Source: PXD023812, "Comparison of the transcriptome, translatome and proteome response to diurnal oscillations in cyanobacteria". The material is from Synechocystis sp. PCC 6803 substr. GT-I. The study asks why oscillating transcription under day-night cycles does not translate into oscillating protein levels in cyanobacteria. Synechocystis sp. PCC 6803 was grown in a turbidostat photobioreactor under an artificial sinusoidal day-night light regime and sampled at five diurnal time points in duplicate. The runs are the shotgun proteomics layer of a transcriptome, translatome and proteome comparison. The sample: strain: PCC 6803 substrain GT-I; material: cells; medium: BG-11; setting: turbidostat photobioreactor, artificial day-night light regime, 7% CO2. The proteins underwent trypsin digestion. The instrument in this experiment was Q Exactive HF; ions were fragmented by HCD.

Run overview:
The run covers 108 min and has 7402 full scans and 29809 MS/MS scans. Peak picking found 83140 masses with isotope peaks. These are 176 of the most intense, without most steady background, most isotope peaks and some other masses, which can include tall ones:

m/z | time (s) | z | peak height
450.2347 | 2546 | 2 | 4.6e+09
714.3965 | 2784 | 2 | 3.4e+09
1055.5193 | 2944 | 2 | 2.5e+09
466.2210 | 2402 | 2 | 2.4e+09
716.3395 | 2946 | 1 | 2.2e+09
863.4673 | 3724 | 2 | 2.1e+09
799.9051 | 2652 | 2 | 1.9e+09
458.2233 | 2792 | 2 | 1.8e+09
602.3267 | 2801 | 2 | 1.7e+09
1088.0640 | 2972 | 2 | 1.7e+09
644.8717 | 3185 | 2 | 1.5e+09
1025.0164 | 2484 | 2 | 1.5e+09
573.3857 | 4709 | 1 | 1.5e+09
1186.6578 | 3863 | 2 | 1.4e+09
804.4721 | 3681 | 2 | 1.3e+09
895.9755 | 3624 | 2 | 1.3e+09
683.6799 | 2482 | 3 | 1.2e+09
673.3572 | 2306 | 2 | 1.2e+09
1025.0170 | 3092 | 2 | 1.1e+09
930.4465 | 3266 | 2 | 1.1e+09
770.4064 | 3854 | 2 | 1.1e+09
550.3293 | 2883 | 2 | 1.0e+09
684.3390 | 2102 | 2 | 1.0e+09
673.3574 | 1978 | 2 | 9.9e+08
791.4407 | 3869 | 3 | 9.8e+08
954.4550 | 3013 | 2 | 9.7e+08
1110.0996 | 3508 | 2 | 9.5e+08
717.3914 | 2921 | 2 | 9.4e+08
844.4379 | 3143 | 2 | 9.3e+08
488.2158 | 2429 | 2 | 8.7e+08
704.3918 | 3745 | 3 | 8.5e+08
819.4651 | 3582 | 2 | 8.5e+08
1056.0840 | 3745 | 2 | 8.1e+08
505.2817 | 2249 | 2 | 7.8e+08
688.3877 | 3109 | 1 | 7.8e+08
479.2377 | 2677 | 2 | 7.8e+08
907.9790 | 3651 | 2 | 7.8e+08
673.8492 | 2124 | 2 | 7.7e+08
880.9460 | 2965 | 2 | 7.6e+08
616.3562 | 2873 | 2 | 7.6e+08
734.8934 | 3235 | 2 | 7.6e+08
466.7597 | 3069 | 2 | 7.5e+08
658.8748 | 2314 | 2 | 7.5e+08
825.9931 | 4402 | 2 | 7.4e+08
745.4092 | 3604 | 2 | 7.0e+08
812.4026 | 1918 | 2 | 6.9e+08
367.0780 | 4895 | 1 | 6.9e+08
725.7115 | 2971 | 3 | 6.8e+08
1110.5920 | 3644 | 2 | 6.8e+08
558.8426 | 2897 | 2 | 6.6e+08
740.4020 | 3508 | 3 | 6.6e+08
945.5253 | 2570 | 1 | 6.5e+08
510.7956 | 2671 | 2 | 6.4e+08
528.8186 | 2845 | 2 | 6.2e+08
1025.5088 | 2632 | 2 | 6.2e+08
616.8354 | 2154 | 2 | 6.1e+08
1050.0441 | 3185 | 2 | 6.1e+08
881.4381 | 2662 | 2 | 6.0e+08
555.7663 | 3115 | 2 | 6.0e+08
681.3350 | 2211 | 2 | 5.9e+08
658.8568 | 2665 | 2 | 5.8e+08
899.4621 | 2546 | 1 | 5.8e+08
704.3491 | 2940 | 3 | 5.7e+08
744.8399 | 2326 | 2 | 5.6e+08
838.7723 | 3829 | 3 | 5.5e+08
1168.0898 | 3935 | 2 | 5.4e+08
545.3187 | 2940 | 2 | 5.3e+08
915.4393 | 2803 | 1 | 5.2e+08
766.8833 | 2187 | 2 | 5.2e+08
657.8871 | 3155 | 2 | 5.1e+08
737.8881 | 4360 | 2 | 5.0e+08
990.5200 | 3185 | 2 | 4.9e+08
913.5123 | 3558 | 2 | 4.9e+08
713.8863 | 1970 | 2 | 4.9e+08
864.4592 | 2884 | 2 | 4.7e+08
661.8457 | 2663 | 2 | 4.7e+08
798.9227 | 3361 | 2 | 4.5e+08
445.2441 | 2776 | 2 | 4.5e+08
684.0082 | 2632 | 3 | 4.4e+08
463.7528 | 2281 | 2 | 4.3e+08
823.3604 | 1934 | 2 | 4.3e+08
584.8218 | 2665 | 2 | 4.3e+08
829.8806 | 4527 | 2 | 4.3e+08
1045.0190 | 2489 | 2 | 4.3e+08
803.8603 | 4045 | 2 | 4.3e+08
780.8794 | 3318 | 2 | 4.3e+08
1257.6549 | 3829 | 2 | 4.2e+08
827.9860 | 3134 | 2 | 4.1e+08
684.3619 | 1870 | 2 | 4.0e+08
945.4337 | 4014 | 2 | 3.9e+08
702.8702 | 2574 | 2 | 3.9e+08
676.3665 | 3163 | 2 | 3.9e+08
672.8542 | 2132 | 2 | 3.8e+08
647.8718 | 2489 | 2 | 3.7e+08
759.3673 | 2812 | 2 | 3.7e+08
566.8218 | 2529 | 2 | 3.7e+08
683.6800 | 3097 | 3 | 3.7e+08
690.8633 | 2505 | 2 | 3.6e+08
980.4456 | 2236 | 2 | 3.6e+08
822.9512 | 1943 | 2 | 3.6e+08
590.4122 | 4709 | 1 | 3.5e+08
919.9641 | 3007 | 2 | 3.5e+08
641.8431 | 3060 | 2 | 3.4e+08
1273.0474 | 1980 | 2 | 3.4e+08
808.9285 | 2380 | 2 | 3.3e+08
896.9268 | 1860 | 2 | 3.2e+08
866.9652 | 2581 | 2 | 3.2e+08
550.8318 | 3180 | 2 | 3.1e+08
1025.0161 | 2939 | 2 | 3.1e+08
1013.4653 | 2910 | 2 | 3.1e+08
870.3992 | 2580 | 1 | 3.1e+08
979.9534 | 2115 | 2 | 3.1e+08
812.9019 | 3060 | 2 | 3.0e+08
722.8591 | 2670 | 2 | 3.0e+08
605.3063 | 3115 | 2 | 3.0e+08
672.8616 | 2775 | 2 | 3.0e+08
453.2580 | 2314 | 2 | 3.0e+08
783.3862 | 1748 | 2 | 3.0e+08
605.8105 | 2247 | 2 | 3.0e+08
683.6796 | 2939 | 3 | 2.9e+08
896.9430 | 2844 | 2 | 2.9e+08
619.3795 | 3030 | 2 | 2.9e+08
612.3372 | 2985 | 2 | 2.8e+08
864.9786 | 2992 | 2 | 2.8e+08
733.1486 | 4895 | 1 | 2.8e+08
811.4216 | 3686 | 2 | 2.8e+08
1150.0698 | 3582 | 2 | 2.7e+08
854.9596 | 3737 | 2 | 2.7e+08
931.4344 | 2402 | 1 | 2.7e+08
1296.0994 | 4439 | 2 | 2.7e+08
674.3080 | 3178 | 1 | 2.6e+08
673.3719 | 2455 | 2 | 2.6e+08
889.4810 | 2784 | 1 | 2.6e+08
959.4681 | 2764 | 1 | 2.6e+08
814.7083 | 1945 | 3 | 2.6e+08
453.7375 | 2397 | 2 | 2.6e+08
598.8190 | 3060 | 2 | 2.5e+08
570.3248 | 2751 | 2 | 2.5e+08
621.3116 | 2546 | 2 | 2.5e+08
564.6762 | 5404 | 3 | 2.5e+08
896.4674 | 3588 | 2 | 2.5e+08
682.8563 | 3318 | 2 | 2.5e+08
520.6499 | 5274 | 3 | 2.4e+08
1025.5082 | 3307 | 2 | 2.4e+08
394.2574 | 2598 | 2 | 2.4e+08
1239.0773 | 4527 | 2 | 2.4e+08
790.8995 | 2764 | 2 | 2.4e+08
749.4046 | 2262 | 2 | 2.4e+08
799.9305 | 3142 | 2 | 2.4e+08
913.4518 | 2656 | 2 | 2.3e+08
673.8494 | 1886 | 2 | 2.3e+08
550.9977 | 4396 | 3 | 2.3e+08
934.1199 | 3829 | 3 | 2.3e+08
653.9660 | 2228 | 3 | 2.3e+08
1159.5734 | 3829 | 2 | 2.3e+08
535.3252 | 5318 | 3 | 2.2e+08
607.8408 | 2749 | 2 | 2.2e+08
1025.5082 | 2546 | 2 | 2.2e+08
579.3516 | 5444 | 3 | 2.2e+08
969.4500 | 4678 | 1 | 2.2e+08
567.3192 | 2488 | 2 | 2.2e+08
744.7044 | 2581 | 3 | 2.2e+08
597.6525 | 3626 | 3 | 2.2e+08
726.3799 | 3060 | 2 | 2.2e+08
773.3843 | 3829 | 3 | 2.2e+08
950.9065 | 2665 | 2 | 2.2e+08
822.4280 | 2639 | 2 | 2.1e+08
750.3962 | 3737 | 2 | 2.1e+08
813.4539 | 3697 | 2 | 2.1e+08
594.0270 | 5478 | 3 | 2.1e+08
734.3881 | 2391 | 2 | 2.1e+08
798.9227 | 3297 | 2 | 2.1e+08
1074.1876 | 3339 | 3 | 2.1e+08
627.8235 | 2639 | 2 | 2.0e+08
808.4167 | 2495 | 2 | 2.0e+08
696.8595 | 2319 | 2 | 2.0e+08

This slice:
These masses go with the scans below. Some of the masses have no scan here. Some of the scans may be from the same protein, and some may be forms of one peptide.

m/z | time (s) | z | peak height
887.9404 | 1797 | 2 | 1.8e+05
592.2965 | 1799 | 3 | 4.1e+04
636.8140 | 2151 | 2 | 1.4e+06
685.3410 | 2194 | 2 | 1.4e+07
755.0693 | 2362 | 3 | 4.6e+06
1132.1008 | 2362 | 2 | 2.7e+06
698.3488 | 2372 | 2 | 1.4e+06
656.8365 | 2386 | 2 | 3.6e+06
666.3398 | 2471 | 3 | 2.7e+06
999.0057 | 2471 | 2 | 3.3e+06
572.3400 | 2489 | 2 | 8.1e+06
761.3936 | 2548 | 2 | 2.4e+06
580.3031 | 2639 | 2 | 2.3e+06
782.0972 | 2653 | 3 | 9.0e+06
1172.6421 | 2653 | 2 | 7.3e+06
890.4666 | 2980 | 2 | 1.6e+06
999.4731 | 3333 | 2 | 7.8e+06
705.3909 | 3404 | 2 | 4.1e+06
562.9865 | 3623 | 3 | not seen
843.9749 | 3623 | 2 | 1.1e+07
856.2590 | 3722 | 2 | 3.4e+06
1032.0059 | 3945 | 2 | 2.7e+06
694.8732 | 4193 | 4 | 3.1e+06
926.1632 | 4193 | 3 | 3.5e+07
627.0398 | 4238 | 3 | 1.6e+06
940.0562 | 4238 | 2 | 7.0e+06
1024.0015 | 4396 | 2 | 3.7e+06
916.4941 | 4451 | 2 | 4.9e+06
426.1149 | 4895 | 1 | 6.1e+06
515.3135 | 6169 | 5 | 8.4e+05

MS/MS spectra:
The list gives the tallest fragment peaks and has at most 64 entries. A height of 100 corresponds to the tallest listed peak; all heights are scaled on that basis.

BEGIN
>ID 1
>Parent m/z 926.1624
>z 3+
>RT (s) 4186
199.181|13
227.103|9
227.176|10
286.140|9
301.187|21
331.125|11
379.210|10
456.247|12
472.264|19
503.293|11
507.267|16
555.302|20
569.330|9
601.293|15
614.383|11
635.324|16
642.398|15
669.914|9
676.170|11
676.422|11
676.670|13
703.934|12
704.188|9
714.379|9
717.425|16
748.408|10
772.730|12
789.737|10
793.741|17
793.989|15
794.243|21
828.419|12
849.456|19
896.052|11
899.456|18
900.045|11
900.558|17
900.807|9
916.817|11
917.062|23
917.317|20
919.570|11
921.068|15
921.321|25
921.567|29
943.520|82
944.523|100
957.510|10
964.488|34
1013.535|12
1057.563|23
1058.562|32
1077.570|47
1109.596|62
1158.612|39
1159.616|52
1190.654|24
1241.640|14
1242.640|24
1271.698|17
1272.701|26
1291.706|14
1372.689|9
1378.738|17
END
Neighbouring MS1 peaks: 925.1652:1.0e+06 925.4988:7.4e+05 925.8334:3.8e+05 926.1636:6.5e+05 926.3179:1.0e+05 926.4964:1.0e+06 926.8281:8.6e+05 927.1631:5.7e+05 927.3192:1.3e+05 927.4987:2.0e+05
Call: LVDQILTAALQSEGDLPIANLGDQPGK
Match confidence: high, 90%
Source protein: beta-N-acetylhexosaminidase (bgl, P74340)
Fragment annotation:
301.187 y_3
456.247 b_4
555.302 y_11(2+)
569.330 b_5
601.293 y_6
714.379 y_7
828.419 y_8
899.456 y_9
1109.596 y_11

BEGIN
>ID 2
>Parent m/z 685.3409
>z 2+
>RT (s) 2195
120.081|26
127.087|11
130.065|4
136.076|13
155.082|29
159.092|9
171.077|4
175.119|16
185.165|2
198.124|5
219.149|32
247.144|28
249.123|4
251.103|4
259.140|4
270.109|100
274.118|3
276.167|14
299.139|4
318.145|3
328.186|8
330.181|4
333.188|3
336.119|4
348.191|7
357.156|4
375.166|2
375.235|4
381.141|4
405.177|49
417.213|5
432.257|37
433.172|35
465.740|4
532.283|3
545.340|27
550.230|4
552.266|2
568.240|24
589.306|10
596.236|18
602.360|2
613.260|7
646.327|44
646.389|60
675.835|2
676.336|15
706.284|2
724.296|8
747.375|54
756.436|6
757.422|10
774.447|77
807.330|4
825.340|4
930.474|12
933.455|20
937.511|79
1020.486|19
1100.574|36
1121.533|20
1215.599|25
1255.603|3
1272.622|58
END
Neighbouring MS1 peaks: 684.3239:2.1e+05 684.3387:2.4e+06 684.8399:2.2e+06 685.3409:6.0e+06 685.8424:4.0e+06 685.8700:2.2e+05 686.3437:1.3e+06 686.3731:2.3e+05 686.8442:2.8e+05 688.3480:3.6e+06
Call: PGDYYQTLGVTR
Match confidence: very high, 99%
Source protein: Chaperone protein DnaJ 1 (dnaJ1, Q55505)
Fragment annotation:
127.087 a_2
136.076 imm Y
155.082 b_2
175.119 y_1
259.140 y_2-NH3
270.109 b_3
276.167 y_2
336.119 internal-GDY
375.235 y_3
405.177 a_4
432.257 y_4
433.172 b_4
545.340 y_5
568.240 a_5
596.236 b_5
646.389 y_6
676.336 p-H2O(2+)
706.284 b_6-H2O
724.296 b_6
756.436 y_7-H2O
757.422 y_7-NH3
774.447 y_7
807.330 b_7-H2O
825.340 b_7
937.511 y_8
1100.574 y_9
1215.599 y_10
1255.603 y_11-NH3
1272.622 y_11
Another precursor seems to contribute: VFTSWTGGGAAASR, 2+, precursor 684.34. Ions: b_2 247.144, y_3 333.188, b_3 348.191, y_6 532.283, y_7 589.306, y_8 646.327, y_9 747.375, y_10 933.455, y_11 1020.486, y_12 1121.533

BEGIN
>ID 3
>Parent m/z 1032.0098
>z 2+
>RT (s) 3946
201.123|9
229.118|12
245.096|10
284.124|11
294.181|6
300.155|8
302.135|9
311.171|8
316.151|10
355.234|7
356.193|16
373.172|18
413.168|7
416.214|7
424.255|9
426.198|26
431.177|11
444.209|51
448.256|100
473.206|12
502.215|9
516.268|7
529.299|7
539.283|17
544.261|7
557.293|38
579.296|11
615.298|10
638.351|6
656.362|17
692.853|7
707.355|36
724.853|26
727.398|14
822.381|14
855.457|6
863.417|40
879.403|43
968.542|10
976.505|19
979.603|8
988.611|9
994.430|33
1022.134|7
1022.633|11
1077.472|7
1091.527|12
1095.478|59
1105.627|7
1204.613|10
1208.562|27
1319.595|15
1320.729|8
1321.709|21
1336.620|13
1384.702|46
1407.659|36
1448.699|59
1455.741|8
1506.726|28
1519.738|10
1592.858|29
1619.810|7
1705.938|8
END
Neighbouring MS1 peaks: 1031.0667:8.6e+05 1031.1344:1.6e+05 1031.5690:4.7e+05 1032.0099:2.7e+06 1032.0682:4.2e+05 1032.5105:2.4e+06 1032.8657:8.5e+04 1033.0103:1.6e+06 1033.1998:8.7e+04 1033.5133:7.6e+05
Call: DLSDLAPM(+15.99)LDLPNYQWR
Match confidence: high, 90%
Source protein: Serine esterase (sll1284, P73192)
Fragment annotation:
201.123 a_2
229.118 b_2
300.155 internal-DLA
316.151 b_3
413.168 b_4-H2O
431.177 b_4
473.206 internal-PM(+15.99)LD
516.268 a_5
544.261 b_5
615.298 b_6
692.853 y_11-CH4SO(2+)
724.853 y_11(2+)
863.417 y_6
976.505 y_7
1091.527 y_8
1204.613 y_9
1384.702 y_11-CH4SO
1448.699 y_11
1455.741 y_12-CH4SO
1519.738 y_12

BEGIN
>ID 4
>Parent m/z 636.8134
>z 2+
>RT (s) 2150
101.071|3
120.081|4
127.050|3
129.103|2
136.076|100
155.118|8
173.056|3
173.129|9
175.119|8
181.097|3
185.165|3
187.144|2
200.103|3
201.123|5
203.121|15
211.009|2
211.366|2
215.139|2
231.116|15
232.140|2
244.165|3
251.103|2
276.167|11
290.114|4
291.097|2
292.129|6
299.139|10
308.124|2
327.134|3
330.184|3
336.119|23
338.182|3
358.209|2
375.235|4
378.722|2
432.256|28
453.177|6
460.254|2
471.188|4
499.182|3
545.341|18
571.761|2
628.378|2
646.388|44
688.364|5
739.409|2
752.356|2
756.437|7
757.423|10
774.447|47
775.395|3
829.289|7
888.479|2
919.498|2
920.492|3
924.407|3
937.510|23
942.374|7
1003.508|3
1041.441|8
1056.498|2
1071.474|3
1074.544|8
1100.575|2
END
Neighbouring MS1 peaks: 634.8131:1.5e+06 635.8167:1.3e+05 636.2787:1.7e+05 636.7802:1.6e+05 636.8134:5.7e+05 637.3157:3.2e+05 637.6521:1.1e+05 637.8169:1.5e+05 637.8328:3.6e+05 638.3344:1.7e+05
Relative to scan 2, the neutral mass is about 97.06 Da lighter. Shared peaks include that scan's y_2, y_3, y_4, y_5, y_6, y_7, y_8 and y_9. Shifted by that mass: scan 2's b_3 to 173.056 (b_2 here), b_4 to 336.119 (b_3 here), b_5 to 499.182 (b_4 here).
Call: GDYYQTLGVTR
Match confidence: very high, 99%
Source protein: Chaperone protein DnaJ 1 (dnaJ1, Q55505)
Fragment annotation:
101.071 imm Q
136.076 imm Y
173.056 b_2
173.129 internal-VT-CO
175.119 y_1
187.144 internal-TL-CO
201.123 internal-VT
215.139 internal-TL
276.167 y_2
292.129 internal-YQ
299.139 internal-YY-CO
308.124 a_3
327.134 internal-YY
336.119 b_3
358.209 y_3-NH3
375.235 y_3
378.722 y_7-H2O(2+)
432.256 y_4
460.254 y_8-H2O(2+)
471.188 a_4
499.182 b_4
545.341 y_5
628.378 y_6-H2O
646.388 y_6
756.437 y_7-H2O
757.423 y_7-NH3
774.447 y_7
919.498 y_8-H2O
920.492 y_8-NH3
937.510 y_8
1100.575 y_9

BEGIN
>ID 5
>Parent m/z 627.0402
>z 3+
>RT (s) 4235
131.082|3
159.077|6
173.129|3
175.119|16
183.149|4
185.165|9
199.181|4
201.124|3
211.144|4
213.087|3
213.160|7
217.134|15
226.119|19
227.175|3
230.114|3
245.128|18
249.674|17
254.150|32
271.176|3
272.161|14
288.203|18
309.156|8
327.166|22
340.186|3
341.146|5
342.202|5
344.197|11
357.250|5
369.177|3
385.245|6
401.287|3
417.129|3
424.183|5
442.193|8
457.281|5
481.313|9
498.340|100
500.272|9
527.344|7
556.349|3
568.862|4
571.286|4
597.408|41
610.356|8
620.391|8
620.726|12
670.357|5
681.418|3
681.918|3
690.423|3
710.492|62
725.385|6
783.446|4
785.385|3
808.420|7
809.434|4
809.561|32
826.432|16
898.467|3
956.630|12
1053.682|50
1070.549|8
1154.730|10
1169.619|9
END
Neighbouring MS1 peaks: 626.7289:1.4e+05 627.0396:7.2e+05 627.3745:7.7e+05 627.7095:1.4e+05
Call: ASLIDPQTPFVIVPILR
Match confidence: very high, 99%
Source protein: Uracil phosphoribosyltransferase (upp, P72753)
Fragment annotation:
131.082 a_2
159.077 b_2
173.129 internal-SL-CO
175.119 y_1
183.149 internal-PI-CO
185.165 internal-VI-CO
199.181 internal-LI-CO
201.124 internal-SL
211.144 internal-PI
213.087 internal-DP
213.160 internal-VI
217.134 internal-PF-CO
226.119 internal-PQ
227.175 internal-LI
230.114 internal-QT
245.128 internal-PF
249.674 y_4(2+)
254.150 b_3-H2O
271.176 y_2-NH3
272.161 b_3
288.203 y_2
309.156 internal-PQT-H2O
327.166 internal-PQT
341.146 internal-DPQ
342.202 internal-LID
344.197 internal-PFV
357.250 a_4
385.245 b_4
401.287 y_3
442.193 internal-DPQT
457.281 internal-PFVI
481.313 y_4-NH3
498.340 y_4
500.272 b_5
527.344 y_9(2+)
556.349 internal-PFVIV
568.862 y_10-H2O(2+)
571.286 internal-PQTPF
597.408 y_5
670.357 internal-PQTPFV
681.418 y_12-H2O(2+)
681.918 y_12-NH3(2+)
690.423 y_12(2+)
710.492 y_6
725.385 b_7
808.420 b_8-H2O
809.561 y_7
826.432 b_8
956.630 y_8
1053.682 y_9
1070.549 b_10
1154.730 y_10
1169.619 b_11

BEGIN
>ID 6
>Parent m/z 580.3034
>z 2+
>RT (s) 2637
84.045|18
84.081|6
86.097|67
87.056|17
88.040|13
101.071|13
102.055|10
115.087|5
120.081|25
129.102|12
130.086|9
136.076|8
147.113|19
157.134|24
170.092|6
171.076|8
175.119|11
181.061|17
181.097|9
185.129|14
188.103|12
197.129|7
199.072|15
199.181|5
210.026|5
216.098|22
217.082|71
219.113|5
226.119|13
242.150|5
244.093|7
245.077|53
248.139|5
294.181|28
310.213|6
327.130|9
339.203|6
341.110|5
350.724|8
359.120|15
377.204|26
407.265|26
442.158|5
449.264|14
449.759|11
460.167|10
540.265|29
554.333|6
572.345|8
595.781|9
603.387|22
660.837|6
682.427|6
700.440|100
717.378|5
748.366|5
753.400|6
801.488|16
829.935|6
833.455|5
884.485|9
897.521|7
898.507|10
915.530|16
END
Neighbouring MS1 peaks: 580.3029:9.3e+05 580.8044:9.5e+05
Call: DENTPPVLFK
Match confidence: very high, 99%
Source protein: Uracil phosphoribosyltransferase (upp, P72753)
Fragment annotation:
84.045 imm E-H2O
84.081 imm K-NH3
86.097 imm L/I
87.056 imm N
88.040 a_1
102.055 imm E
120.081 imm F
129.102 y_1-H2O
130.086 y_1-NH3
147.113 y_1
188.103 internal-NT-CO
197.129 internal-PV
216.098 internal-NT
217.082 a_2
244.093 internal-EN
245.077 b_2
294.181 y_2
310.213 internal-PVL
341.110 b_3-H2O
350.724 y_6(2+)
359.120 b_3
407.265 y_3
442.158 b_4-H2O
449.264 y_8-H2O(2+)
449.759 y_8-NH3(2+)
460.167 b_4
554.333 internal-PPVLF
603.387 y_5
700.440 y_6
801.488 y_7
897.521 y_8-H2O
898.507 y_8-NH3
915.530 y_8

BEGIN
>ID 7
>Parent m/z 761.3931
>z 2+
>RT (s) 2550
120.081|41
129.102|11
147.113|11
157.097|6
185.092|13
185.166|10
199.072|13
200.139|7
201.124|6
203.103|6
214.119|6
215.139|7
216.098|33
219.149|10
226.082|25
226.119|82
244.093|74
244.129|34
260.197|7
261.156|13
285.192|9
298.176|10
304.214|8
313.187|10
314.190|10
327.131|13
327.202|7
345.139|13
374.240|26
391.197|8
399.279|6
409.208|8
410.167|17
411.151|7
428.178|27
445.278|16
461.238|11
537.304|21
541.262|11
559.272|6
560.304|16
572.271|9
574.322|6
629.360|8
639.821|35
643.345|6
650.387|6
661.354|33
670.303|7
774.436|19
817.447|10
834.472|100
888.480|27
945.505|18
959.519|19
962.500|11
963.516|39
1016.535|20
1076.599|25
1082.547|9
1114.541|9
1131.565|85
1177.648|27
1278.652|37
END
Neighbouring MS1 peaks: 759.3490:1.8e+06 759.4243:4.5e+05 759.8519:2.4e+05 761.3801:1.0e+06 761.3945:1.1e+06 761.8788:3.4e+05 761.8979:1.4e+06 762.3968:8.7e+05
Call: NETTLEPSLYLNK
Match confidence: very high, 99%
Source protein: Uracil phosphoribosyltransferase (upp, P72753)
Fragment annotation:
129.102 y_1-H2O
147.113 y_1
157.097 internal-PS-CO
185.092 internal-PS
201.124 internal-SL
203.103 internal-TT
215.139 internal-TL
216.098 a_2
226.082 b_2-H2O
244.093 b_2
244.129 y_2-NH3
261.156 y_2
298.176 internal-PSL
327.131 b_3-H2O
345.139 b_3
374.240 y_3
391.197 internal-YLN
428.178 b_4-H2O
461.238 internal-PSLY
537.304 y_4
541.262 b_5-H2O
559.272 b_5
574.322 internal-PSLYL
650.387 y_5
670.303 b_6-H2O
817.447 y_7-NH3
834.472 y_7
945.505 y_8-H2O
963.516 y_8
1076.599 y_9
1177.648 y_10

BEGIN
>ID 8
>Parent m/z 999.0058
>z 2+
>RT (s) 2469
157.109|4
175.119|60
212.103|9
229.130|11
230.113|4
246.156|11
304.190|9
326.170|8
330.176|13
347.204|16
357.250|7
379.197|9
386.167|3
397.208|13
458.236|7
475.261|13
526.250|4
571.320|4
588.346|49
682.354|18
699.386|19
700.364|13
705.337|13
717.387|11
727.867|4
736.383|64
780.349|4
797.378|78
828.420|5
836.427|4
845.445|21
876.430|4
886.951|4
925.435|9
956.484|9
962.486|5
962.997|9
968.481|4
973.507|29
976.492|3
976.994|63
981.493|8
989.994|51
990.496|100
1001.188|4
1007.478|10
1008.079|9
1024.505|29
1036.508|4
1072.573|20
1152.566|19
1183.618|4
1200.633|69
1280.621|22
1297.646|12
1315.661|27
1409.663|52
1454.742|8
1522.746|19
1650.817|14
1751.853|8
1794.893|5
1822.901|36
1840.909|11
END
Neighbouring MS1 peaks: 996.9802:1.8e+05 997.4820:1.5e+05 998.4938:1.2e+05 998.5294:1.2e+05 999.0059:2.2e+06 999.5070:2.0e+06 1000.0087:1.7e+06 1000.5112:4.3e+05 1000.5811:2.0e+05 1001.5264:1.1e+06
Call: (-17.03)-QLTAERDQVQQELQTAR
Match confidence: very high, 99%
Source protein: DNA ligase (lig, P73196)
Fragment annotation:
157.109 y_1-H2O
175.119 y_1
212.103 internal-QT-H2O
229.130 y_2-NH3
230.113 internal-QT
246.156 y_2
326.170 b_3
330.176 y_3-NH3
347.204 y_3
379.197 b_4-H2O
386.167 internal-QQE
397.208 b_4
458.236 y_4-NH3
475.261 y_4
526.250 b_5
571.320 y_5-NH3
588.346 y_5
682.354 b_6
700.364 y_6-NH3
705.337 b_12(2+)
717.387 y_6
727.867 y_12-NH3(2+)
736.383 y_12(2+)
780.349 b_7-NH3
797.378 b_7
828.420 y_7-NH3
836.427 y_14(2+)
845.445 y_7
876.430 b_15(2+)
886.951 y_15(2+)
925.435 b_8
956.484 y_8-NH3
973.507 y_8
989.994 p-H2O(2+)
990.496 p-NH3(2+)
1007.478 b_9-NH3
1024.505 b_9
1072.573 y_9
1152.566 b_10
1200.633 y_10
1280.621 b_11
1297.646 y_11-H2O
1315.661 y_11
1409.663 b_12
1454.742 y_12-NH3
1522.746 b_13
1650.817 b_14
1751.853 b_15
1794.893 a_16
1822.901 b_16

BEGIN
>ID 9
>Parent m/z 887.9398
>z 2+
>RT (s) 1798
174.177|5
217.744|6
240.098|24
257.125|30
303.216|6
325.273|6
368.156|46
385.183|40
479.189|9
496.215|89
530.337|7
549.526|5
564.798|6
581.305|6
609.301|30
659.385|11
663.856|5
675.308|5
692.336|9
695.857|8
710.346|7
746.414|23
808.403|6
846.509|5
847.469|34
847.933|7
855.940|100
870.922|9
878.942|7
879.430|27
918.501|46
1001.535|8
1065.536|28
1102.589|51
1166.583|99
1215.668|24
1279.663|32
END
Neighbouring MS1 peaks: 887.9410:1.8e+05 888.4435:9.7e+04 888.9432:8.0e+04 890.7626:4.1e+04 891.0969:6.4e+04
Call: (-17.03)-QQQQITM(+15.99)ATSENLRK
Match confidence: very high, 99%
Source protein: Slr0238 protein (slr0238, P72692)
Fragment annotation:
240.098 b_2
257.125 internal-QQ
303.216 y_2
368.156 b_3
385.183 internal-QQQ
479.189 b_4-NH3
496.215 b_4
530.337 y_4
581.305 a_5
609.301 b_5
659.385 y_5
692.336 b_6-H2O
695.857 y_12-NH3(2+)
710.346 b_6
746.414 y_6
847.469 y_7
855.940 p-CH4SO(2+)
878.942 p-H2O(2+)
879.430 p-NH3(2+)
918.501 y_8
1001.535 y_9-CH4SO
1065.536 y_9
1102.589 y_10-CH4SO
1166.583 y_10
1215.668 y_11-CH4SO
1279.663 y_11

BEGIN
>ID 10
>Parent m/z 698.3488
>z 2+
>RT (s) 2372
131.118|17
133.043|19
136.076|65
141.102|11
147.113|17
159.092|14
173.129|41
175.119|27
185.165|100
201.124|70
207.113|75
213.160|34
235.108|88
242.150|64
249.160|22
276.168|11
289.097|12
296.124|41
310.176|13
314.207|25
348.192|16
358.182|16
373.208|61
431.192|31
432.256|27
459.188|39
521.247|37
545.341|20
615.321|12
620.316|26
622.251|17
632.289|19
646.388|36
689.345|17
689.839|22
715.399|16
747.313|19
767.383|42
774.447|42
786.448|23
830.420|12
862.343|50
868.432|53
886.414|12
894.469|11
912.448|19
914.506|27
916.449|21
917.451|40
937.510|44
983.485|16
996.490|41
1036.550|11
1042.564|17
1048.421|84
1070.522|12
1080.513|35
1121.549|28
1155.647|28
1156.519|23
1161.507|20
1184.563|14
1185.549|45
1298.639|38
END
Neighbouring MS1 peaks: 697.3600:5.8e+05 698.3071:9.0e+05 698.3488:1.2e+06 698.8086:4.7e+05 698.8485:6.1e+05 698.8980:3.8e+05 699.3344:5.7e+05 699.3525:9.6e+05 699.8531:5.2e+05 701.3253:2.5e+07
Relative to scan 2, the neutral mass is about 26.02 Da heavier. Recurring here: scan 2's y_1, y_2, y_4, y_5, y_6, y_7 and y_8. Shifted by that mass: that scan's b_3 to 296.124, b_4 to 459.188, b_5 to 622.251.
Call: (+26.02)-PGDYYQTLGVTR
Match confidence: low, 55%
Source protein: Chaperone protein DnaJ 1 (dnaJ1, Q55505), if the peptide is right
Fragment annotation:
136.076 imm Y
175.119 y_1
276.168 y_2
296.124 b_3
431.192 a_4
432.256 y_4
459.188 b_4
545.341 y_5
622.251 b_5
646.388 y_6
689.345 p-H2O(2+)
689.839 p-NH3(2+)
774.447 y_7
937.510 y_8

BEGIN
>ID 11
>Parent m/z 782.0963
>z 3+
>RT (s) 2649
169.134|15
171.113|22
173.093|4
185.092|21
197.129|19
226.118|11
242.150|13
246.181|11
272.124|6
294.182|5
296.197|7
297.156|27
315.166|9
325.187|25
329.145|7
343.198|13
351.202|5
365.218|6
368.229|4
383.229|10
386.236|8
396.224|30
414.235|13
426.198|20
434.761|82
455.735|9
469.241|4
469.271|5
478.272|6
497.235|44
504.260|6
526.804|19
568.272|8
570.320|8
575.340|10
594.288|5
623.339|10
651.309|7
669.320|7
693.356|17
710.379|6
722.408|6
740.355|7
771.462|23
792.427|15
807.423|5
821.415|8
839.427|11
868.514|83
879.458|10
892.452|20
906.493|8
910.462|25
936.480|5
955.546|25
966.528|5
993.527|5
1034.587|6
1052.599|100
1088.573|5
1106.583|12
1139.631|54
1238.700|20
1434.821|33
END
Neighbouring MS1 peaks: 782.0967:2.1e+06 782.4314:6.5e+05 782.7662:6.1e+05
Call: AVATAPAQEAPVVSPSPPVTVEVK
Match confidence: very high, 99%
Source protein: DNA ligase (lig, P73196)
Fragment annotation:
169.134 internal-PV-CO
171.113 b_2
173.093 internal-AT
185.092 internal-SP
197.129 internal-PV
242.150 b_3
246.181 y_2
272.124 internal-SPS
294.182 internal-PPV
296.197 internal-PVV
297.156 internal-PAQ
325.187 b_4-H2O
329.145 internal-AQE
343.198 b_4
383.229 internal-PVVS
386.236 y_7(2+)
396.224 b_5-H2O
414.235 b_5
426.198 internal-PAQE
434.761 y_8(2+)
469.271 y_9-H2O(2+)
478.272 y_9(2+)
497.235 internal-PAQEA
526.804 y_10(2+)
570.320 y_11(2+)
575.340 y_5
594.288 internal-PAQEAP
623.339 internal-PPVTVE
693.356 b_8-NH3
710.379 b_8
771.462 y_7
821.415 b_9-H2O
839.427 b_9
868.514 y_8
892.452 b_10-H2O
910.462 b_10
955.546 y_9
1034.587 y_10-H2O
1052.599 y_10
1088.573 b_12-H2O
1106.583 b_12
1139.631 y_11
1238.700 y_12
1434.821 y_14

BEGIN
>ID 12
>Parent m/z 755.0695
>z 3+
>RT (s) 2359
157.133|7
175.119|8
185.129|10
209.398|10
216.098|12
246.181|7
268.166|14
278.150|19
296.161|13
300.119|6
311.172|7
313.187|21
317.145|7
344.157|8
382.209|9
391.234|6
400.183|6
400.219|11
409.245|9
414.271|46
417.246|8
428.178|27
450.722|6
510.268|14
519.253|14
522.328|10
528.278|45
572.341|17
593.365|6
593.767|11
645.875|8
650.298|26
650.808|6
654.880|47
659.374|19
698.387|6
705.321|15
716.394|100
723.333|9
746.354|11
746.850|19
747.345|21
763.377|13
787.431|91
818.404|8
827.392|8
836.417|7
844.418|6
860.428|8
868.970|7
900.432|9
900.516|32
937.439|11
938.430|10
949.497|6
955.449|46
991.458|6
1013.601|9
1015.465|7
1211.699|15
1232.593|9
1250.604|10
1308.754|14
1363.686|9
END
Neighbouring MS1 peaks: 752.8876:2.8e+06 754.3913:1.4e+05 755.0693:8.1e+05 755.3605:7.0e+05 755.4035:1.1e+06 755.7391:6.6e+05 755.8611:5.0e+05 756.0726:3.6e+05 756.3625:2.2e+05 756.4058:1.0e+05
Call: LAQSQPSDQPPTLIAGSGTPAVK
Match confidence: very high, 99%
Source protein: DNA ligase (lig, P73196)
Fragment annotation:
157.133 a_2
185.129 b_2
216.098 internal-QS
246.181 y_2
268.166 internal-PAV
296.161 b_3-NH3
300.119 internal-PSD
313.187 b_3
344.157 internal-QSQ
382.209 b_4-H2O
400.183 internal-SQPS
400.219 b_4
409.245 internal-PPTL
414.271 y_4
428.178 internal-QPSD
510.268 b_5-H2O
522.328 internal-PPTLI
528.278 b_5
572.341 y_6
593.365 internal-PPTLIA
645.875 y_14-H2O(2+)
654.880 y_14(2+)
659.374 y_7
698.387 y_8-H2O
716.394 y_8
787.431 y_9
827.392 b_8
900.516 y_10
937.439 b_9-H2O
938.430 b_9-NH3
955.449 b_9
1013.601 y_11
1211.699 y_13
1232.593 b_12-H2O
1250.604 b_12
1308.754 y_14
1363.686 b_13

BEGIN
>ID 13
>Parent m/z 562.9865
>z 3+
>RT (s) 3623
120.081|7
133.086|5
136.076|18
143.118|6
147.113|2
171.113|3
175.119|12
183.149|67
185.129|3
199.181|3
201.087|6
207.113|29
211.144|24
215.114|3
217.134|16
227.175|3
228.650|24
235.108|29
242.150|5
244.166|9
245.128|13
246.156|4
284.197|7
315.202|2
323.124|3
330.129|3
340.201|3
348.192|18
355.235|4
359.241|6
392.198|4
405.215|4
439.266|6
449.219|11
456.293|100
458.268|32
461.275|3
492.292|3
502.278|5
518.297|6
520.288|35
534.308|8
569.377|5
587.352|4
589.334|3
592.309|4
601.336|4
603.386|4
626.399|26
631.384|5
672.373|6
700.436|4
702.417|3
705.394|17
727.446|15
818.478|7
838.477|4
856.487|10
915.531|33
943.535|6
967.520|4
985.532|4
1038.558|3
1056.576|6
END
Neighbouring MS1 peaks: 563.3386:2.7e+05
Call: AYLLGLAEETGIPLAR
Match confidence: very high, 99%
Source protein: Serine esterase (sll1284, P73192)
Fragment annotation:
136.076 imm Y
143.118 internal-LG-CO
171.113 internal-LG
175.119 y_1
183.149 internal-IP-CO
185.129 internal-LA
199.181 internal-LL-CO
201.087 internal-AE
207.113 a_2
211.144 internal-IP
227.175 internal-LL
228.650 y_4(2+)
235.108 b_2
242.150 internal-GLA
246.156 y_2
284.197 internal-LLG
330.129 internal-AEE
348.192 b_3
355.235 internal-LGLA
359.241 y_3
439.266 y_4-NH3
456.293 y_4
461.275 b_4
518.297 b_5
569.377 y_5
603.386 a_6
626.399 y_6
631.384 b_6
702.417 b_7
727.446 y_7
838.477 y_8-H2O
856.487 y_8
967.520 y_9-H2O
985.532 y_9
1038.558 y_10-H2O
1056.576 y_10

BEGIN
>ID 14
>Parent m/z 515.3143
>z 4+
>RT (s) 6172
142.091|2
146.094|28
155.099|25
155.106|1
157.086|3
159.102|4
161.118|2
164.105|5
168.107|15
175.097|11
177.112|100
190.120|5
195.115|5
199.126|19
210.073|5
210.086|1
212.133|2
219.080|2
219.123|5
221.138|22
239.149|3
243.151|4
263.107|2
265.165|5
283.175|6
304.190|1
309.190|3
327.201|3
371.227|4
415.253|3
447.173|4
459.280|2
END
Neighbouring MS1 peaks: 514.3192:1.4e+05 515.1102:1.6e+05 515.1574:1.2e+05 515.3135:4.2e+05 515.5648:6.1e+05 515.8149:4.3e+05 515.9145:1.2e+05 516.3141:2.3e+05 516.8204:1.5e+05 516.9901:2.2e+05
Call: none found

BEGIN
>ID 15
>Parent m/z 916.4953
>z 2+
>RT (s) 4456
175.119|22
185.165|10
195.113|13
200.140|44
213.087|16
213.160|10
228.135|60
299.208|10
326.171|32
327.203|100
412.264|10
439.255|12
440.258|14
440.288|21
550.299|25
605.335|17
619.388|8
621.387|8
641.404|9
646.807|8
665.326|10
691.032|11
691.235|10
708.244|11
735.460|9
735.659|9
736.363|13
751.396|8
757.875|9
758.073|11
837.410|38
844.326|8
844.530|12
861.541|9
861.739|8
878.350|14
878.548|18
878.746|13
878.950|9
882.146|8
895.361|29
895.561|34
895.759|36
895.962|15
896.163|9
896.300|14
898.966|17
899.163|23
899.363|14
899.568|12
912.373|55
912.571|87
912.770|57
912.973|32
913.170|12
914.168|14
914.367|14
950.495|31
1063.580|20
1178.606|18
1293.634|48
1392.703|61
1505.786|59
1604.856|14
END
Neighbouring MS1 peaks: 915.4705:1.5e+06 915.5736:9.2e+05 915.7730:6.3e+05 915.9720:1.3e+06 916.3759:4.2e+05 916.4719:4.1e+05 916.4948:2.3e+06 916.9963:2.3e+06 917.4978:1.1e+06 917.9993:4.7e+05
Call: NLVIVDDLLTADFLDR
Match confidence: very high, 99%
Source protein: beta-N-acetylhexosaminidase (bgl, P74340)
Fragment annotation:
175.119 y_1
185.165 internal-LV-CO
200.140 a_2
213.160 internal-LV
228.135 b_2
299.208 a_3
327.203 b_3
440.288 b_4
550.299 y_4
665.326 y_5
736.363 y_6
751.396 b_7-H2O
837.410 y_7
950.495 y_8
1063.580 y_9
1178.606 y_10
1293.634 y_11
1392.703 y_12
1505.786 y_13
1604.856 y_14

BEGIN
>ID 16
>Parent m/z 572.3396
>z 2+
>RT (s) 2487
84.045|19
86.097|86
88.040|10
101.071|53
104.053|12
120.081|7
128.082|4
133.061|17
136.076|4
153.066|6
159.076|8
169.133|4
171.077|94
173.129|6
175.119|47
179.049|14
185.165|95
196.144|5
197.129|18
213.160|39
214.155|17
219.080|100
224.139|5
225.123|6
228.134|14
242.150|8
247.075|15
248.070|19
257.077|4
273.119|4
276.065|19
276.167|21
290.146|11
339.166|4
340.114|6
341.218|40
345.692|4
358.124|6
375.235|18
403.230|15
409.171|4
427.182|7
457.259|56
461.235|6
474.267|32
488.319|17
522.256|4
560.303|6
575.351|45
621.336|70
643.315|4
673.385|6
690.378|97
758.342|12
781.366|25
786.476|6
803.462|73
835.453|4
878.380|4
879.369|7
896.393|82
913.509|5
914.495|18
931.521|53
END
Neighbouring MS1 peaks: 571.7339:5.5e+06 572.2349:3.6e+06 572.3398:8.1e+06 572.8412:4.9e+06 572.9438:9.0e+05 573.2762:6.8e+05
Call: LVQLN(+0.98)SLVTR
Match confidence: very high, 99%
Source protein: DNA ligase (lig, P73196)
Fragment annotation:
84.045 imm Q-NH3
86.097 imm L/I
101.071 imm Q
175.119 y_1
185.165 a_2
213.160 b_2
214.155 internal-QL-CO
228.134 internal-VQ
242.150 internal-QL
276.167 y_2
341.218 b_3
345.692 y_6(2+)
375.235 y_3
457.259 y_8-H2O(2+)
488.319 y_4
575.351 y_5
690.378 y_6
803.462 y_7
913.509 y_8-H2O
914.495 y_8-NH3
931.521 y_8

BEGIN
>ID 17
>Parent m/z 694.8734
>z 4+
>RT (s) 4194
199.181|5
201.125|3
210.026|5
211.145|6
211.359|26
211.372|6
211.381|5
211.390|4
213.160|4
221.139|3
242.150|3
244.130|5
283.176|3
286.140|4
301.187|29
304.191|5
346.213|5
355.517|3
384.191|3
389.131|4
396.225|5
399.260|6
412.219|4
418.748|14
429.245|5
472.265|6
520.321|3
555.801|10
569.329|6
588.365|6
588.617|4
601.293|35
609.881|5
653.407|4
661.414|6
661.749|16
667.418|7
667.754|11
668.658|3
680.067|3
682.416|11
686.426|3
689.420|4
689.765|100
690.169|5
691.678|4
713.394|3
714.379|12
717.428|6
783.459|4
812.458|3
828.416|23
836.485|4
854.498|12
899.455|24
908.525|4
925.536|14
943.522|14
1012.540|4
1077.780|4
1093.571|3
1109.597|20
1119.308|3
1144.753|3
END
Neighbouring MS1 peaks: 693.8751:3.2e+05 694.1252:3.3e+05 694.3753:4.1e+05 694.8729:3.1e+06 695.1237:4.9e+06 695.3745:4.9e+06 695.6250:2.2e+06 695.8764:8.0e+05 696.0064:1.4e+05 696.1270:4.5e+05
The same neutral mass as scan 1, in a different charge state and at about the same time. The peaks in common include scan 1's b_5, y_3, y_6, y_7, y_8, y_9 and y_11.
Call: LVDQILTAALQSEGDLPIANLGDQPGK
Match confidence: very high, 99%
Source protein: beta-N-acetylhexosaminidase (bgl, P74340)
Fragment annotation:
213.160 b_2
244.130 internal-TAA
283.176 y_3-H2O
286.140 internal-GDL
301.187 y_3
389.131 internal-SEGD
396.225 internal-PIAN
399.260 internal-ILTA
412.219 y_4-NH3
429.245 y_4
569.329 b_5
601.293 y_6
682.416 b_6
714.379 y_7
783.459 b_7
828.416 y_8
836.485 b_8-H2O
854.498 b_8
899.455 y_9
925.536 b_9
1012.540 y_10
1109.597 y_11

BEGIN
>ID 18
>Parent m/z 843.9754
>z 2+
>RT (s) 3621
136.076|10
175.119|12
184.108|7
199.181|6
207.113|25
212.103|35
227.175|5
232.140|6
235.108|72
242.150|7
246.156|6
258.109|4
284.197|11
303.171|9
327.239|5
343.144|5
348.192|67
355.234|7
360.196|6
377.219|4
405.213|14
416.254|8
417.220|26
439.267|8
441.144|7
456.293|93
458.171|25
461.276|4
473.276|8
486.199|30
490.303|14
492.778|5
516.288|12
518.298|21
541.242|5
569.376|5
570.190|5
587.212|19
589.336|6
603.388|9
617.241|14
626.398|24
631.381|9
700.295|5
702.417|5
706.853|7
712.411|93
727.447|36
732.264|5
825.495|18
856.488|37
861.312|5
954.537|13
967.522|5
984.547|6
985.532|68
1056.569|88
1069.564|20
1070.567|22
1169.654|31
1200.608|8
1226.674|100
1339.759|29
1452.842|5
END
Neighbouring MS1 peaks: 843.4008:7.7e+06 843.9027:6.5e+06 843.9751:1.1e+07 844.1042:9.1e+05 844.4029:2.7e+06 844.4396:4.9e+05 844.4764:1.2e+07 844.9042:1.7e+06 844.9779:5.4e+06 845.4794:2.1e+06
The same neutral mass as scan 13, at another charge and at about the same time. The peaks in common include scan 13's y_2, y_4, y_5, y_6, y_7, y_8, y_9 and y_10.
Call: AYLLGLAEETGIPLAR
Match confidence: very high, 99%
Source protein: Serine esterase (sll1284, P73192)
Fragment annotation:
136.076 imm Y
175.119 y_1
199.181 internal-LL-CO
207.113 a_2
227.175 internal-LL
235.108 b_2
242.150 internal-GLA
246.156 y_2
284.197 internal-LLG
348.192 b_3
355.234 internal-LGLA
439.267 y_4-NH3
456.293 y_4
461.276 b_4
490.303 a_5
518.298 b_5
569.376 y_5
603.388 a_6
626.398 y_6
631.381 b_6
702.417 b_7
727.447 y_7
856.488 y_8
967.522 y_9-H2O
985.532 y_9
1056.569 y_10
1169.654 y_11
1226.674 y_12
1339.759 y_13
1452.842 y_14

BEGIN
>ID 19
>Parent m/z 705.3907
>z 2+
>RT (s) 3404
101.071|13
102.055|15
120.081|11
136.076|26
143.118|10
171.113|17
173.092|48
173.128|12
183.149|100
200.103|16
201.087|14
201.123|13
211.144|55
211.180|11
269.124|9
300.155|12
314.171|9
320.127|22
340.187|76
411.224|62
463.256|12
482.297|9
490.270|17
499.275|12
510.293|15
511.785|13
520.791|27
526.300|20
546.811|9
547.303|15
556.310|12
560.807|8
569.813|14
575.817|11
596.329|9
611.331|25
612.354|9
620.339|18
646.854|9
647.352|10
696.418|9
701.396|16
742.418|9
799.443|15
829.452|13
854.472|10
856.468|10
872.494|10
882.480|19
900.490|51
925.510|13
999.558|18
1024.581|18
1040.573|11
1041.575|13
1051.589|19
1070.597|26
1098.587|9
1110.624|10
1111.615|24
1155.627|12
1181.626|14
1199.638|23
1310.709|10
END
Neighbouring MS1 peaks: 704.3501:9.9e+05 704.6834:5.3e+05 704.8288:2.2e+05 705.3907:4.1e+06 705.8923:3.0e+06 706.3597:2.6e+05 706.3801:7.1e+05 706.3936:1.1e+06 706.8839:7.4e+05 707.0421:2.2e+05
Call: no peptide assigned

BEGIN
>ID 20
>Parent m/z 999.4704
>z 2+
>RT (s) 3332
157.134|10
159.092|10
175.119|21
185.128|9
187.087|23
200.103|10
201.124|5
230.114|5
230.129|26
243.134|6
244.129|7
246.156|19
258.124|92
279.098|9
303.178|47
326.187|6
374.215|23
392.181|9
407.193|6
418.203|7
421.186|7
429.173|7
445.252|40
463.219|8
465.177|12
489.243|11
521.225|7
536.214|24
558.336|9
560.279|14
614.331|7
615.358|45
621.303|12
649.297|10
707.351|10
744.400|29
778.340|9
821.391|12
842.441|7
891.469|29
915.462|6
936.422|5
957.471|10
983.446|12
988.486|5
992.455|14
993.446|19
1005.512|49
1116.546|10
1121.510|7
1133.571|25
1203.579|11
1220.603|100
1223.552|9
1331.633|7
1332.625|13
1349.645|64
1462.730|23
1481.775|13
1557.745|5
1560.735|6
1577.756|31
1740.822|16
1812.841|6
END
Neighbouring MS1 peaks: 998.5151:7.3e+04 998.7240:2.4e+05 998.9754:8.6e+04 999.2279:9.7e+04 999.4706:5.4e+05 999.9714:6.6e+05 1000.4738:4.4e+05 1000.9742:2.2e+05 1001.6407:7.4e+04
Call: AWYDLESQNFEGLAQAR
Match confidence: very high, 99%
Source protein: Serine esterase (sll1284, P73192)
Fragment annotation:
157.134 internal-LA-CO
159.092 imm W
175.119 y_1
185.128 internal-LA
200.103 internal-AQ
230.129 a_2
243.134 internal-LE
246.156 y_2
258.124 b_2
279.098 internal-YD
374.215 y_3
392.181 internal-YDL
421.186 b_3
445.252 y_4
465.177 internal-WYD
521.225 internal-YDLE
536.214 b_4
558.336 y_5
615.358 y_6
621.303 a_5
649.297 b_5
744.400 y_7
778.340 b_6
891.469 y_8
988.486 y_9-NH3
1005.512 y_9
1116.546 y_10-NH3
1133.571 y_10
1203.579 y_11-NH3
1220.603 y_11
1331.633 y_12-H2O
1332.625 y_12-NH3
1349.645 y_12
1462.730 y_13
1560.735 y_14-NH3
1577.756 y_14
1740.822 y_15

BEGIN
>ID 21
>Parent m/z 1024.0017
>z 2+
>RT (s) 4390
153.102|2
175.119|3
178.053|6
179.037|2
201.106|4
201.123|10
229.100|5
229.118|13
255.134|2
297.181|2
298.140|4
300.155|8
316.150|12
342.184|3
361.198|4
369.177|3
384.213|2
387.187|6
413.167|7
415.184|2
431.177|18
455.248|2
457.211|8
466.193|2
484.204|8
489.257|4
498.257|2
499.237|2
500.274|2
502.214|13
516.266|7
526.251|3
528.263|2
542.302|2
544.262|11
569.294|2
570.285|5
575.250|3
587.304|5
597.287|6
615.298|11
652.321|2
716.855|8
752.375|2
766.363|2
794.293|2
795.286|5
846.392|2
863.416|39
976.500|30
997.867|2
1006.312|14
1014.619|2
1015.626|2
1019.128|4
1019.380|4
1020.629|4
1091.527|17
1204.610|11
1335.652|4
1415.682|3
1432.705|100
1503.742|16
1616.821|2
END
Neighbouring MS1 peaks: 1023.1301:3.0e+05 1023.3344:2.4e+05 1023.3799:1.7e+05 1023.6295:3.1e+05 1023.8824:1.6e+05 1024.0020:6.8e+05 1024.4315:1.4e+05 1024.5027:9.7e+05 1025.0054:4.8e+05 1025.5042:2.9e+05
Against scan 3, the neutral mass is about 16.02 Da lighter. Recurring here: scan 3's b_3, b_4, b_5, b_6, y_6, y_7, y_8 and y_9. Shifted by that mass, divided by the ion's charge: that scan's y_11 to 1432.705, y_11(2+) to 716.855, y_12 to 1503.742.
Call: DLSDLAPMLDLPNYQWR
Match confidence: very high, 99%
Source protein: Serine esterase (sll1284, P73192)
Fragment annotation:
175.119 y_1
201.106 internal-PM-CO
201.123 a_2
229.100 internal-PM
229.118 b_2
298.140 b_3-H2O
300.155 internal-DLA
316.150 b_3
342.184 internal-PML
361.198 y_2
387.187 internal-SDLA
413.167 b_4-H2O
431.177 b_4
457.211 internal-PMLD
489.257 y_3
516.266 a_5
526.251 b_5-H2O
544.262 b_5
587.304 a_6
597.287 b_6-H2O
615.298 b_6
652.321 y_4
716.855 y_11(2+)
752.375 y_12(2+)
766.363 y_5
846.392 y_6-NH3
863.416 y_6
976.500 y_7
1091.527 y_8
1204.610 y_9
1335.652 y_10
1415.682 y_11-NH3
1432.705 y_11
1503.742 y_12
1616.821 y_13

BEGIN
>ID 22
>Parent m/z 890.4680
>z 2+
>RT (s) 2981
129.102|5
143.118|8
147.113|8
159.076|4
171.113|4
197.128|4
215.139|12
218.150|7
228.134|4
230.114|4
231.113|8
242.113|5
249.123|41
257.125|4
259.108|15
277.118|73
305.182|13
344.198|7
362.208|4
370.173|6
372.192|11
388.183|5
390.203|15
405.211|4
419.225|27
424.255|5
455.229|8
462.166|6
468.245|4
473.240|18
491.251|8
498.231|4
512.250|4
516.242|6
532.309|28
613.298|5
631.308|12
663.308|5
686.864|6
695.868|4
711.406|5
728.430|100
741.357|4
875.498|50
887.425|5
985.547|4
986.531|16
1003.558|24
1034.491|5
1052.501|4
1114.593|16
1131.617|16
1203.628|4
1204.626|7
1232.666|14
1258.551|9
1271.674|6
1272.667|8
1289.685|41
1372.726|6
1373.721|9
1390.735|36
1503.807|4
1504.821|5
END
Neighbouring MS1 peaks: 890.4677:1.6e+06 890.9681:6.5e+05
Call: EFITGTQQFPVLNSAK
Match confidence: very high, 99%
Source protein: beta-N-acetylhexosaminidase (bgl, P74340)
Fragment annotation:
129.102 y_1-H2O
147.113 y_1
159.076 internal-TG
197.128 internal-PV
215.139 internal-IT
218.150 y_2
228.134 internal-LN
230.114 internal-TQ
249.123 a_2
257.125 internal-QQ
259.108 b_2-H2O
277.118 b_2
305.182 y_3
344.198 internal-FPV
362.208 a_3
372.192 b_3-H2O
388.183 internal-TGTQ
390.203 b_3
419.225 y_4
424.255 internal-PVLN
473.240 b_4-H2O
491.251 b_4
532.309 y_5
631.308 b_6-H2O
686.864 y_13-H2O(2+)
695.868 y_13(2+)
711.406 y_7-NH3
728.430 y_7
875.498 y_8
887.425 b_8-H2O
985.547 y_9-H2O
986.531 y_9-NH3
1003.558 y_9
1034.491 b_9-H2O
1052.501 b_9
1114.593 y_10-NH3
1131.617 y_10
1232.666 y_11
1271.674 y_12-H2O
1272.667 y_12-NH3
1289.685 y_12
1372.726 y_13-H2O
1373.721 y_13-H2O iso1
1390.735 y_13
1503.807 y_14
1504.821 y_14 iso1

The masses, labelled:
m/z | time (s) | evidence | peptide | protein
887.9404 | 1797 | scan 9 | (-17.03)-QQQQITM(+15.99)ATSENLRK | Slr0238 protein (P72692)
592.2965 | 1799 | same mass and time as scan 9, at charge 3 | (-17.03)-QQQQITM(+15.99)ATSENLRK | Slr0238 protein (P72692)
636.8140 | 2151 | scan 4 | GDYYQTLGVTR | dnaJ1
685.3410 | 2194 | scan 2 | PGDYYQTLGVTR | dnaJ1
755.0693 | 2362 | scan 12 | LAQSQPSDQPPTLIAGSGTPAVK | lig
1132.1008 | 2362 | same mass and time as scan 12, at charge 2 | LAQSQPSDQPPTLIAGSGTPAVK | lig
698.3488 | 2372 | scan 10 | (+26.02)-PGDYYQTLGVTR (uncertain) | dnaJ1, if the peptide is right
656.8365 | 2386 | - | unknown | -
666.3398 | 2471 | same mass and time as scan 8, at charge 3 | (-17.03)-QLTAERDQVQQELQTAR | lig
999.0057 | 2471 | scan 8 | (-17.03)-QLTAERDQVQQELQTAR | lig
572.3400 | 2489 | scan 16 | LVQLN(+0.98)SLVTR | lig
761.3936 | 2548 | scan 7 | NETTLEPSLYLNK | upp
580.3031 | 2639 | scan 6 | DENTPPVLFK | upp
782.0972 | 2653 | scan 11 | AVATAPAQEAPVVSPSPPVTVEVK | lig
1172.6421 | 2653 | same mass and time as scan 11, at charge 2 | AVATAPAQEAPVVSPSPPVTVEVK | lig
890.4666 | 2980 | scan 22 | EFITGTQQFPVLNSAK | bgl
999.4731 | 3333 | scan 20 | AWYDLESQNFEGLAQAR | Serine esterase (P73192)
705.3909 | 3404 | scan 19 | unknown | -
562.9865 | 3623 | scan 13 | AYLLGLAEETGIPLAR | Serine esterase (P73192)
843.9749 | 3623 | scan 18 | AYLLGLAEETGIPLAR | Serine esterase (P73192)
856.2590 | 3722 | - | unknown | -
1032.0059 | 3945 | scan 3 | DLSDLAPM(+15.99)LDLPNYQWR | Serine esterase (P73192)
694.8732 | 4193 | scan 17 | LVDQILTAALQSEGDLPIANLGDQPGK | bgl
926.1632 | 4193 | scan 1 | LVDQILTAALQSEGDLPIANLGDQPGK | bgl
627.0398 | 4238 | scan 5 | ASLIDPQTPFVIVPILR | upp
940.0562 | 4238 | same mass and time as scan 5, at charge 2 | ASLIDPQTPFVIVPILR | upp
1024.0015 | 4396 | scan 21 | DLSDLAPMLDLPNYQWR | Serine esterase (P73192)
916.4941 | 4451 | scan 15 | NLVIVDDLLTADFLDR | bgl
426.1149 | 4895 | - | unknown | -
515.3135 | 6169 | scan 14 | unknown | -

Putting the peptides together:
- Scans 1, 15, 17 and 22: 3 peptides of beta-N-acetylhexosaminidase (bgl, P74340). These scans cover residues 175-190 and 365-407 of its 538 residues.
- Scans 2 and 4: 2 peptides of Chaperone protein DnaJ 1 (dnaJ1, Q55505). These scans cover residues 2-13 of its 377 residues. Scan 10 may belong here too.
- Scans 3, 13, 18, 20 and 21: 3 peptides of Serine esterase (sll1284, P73192). These scans cover residues 36-52, 68-84 and 89-104 of its 204 residues.
- Scans 5, 6 and 7: 3 peptides of Uracil phosphoribosyltransferase (upp, P72753). These scans cover residues 24-33, 68-84 and 110-122 of its 216 residues.
- Scans 8, 11, 12 and 16: 4 peptides of DNA ligase (lig, P73196). These scans cover residues 34-56, 165-174, 228-244 and 362-385 of its 562 residues.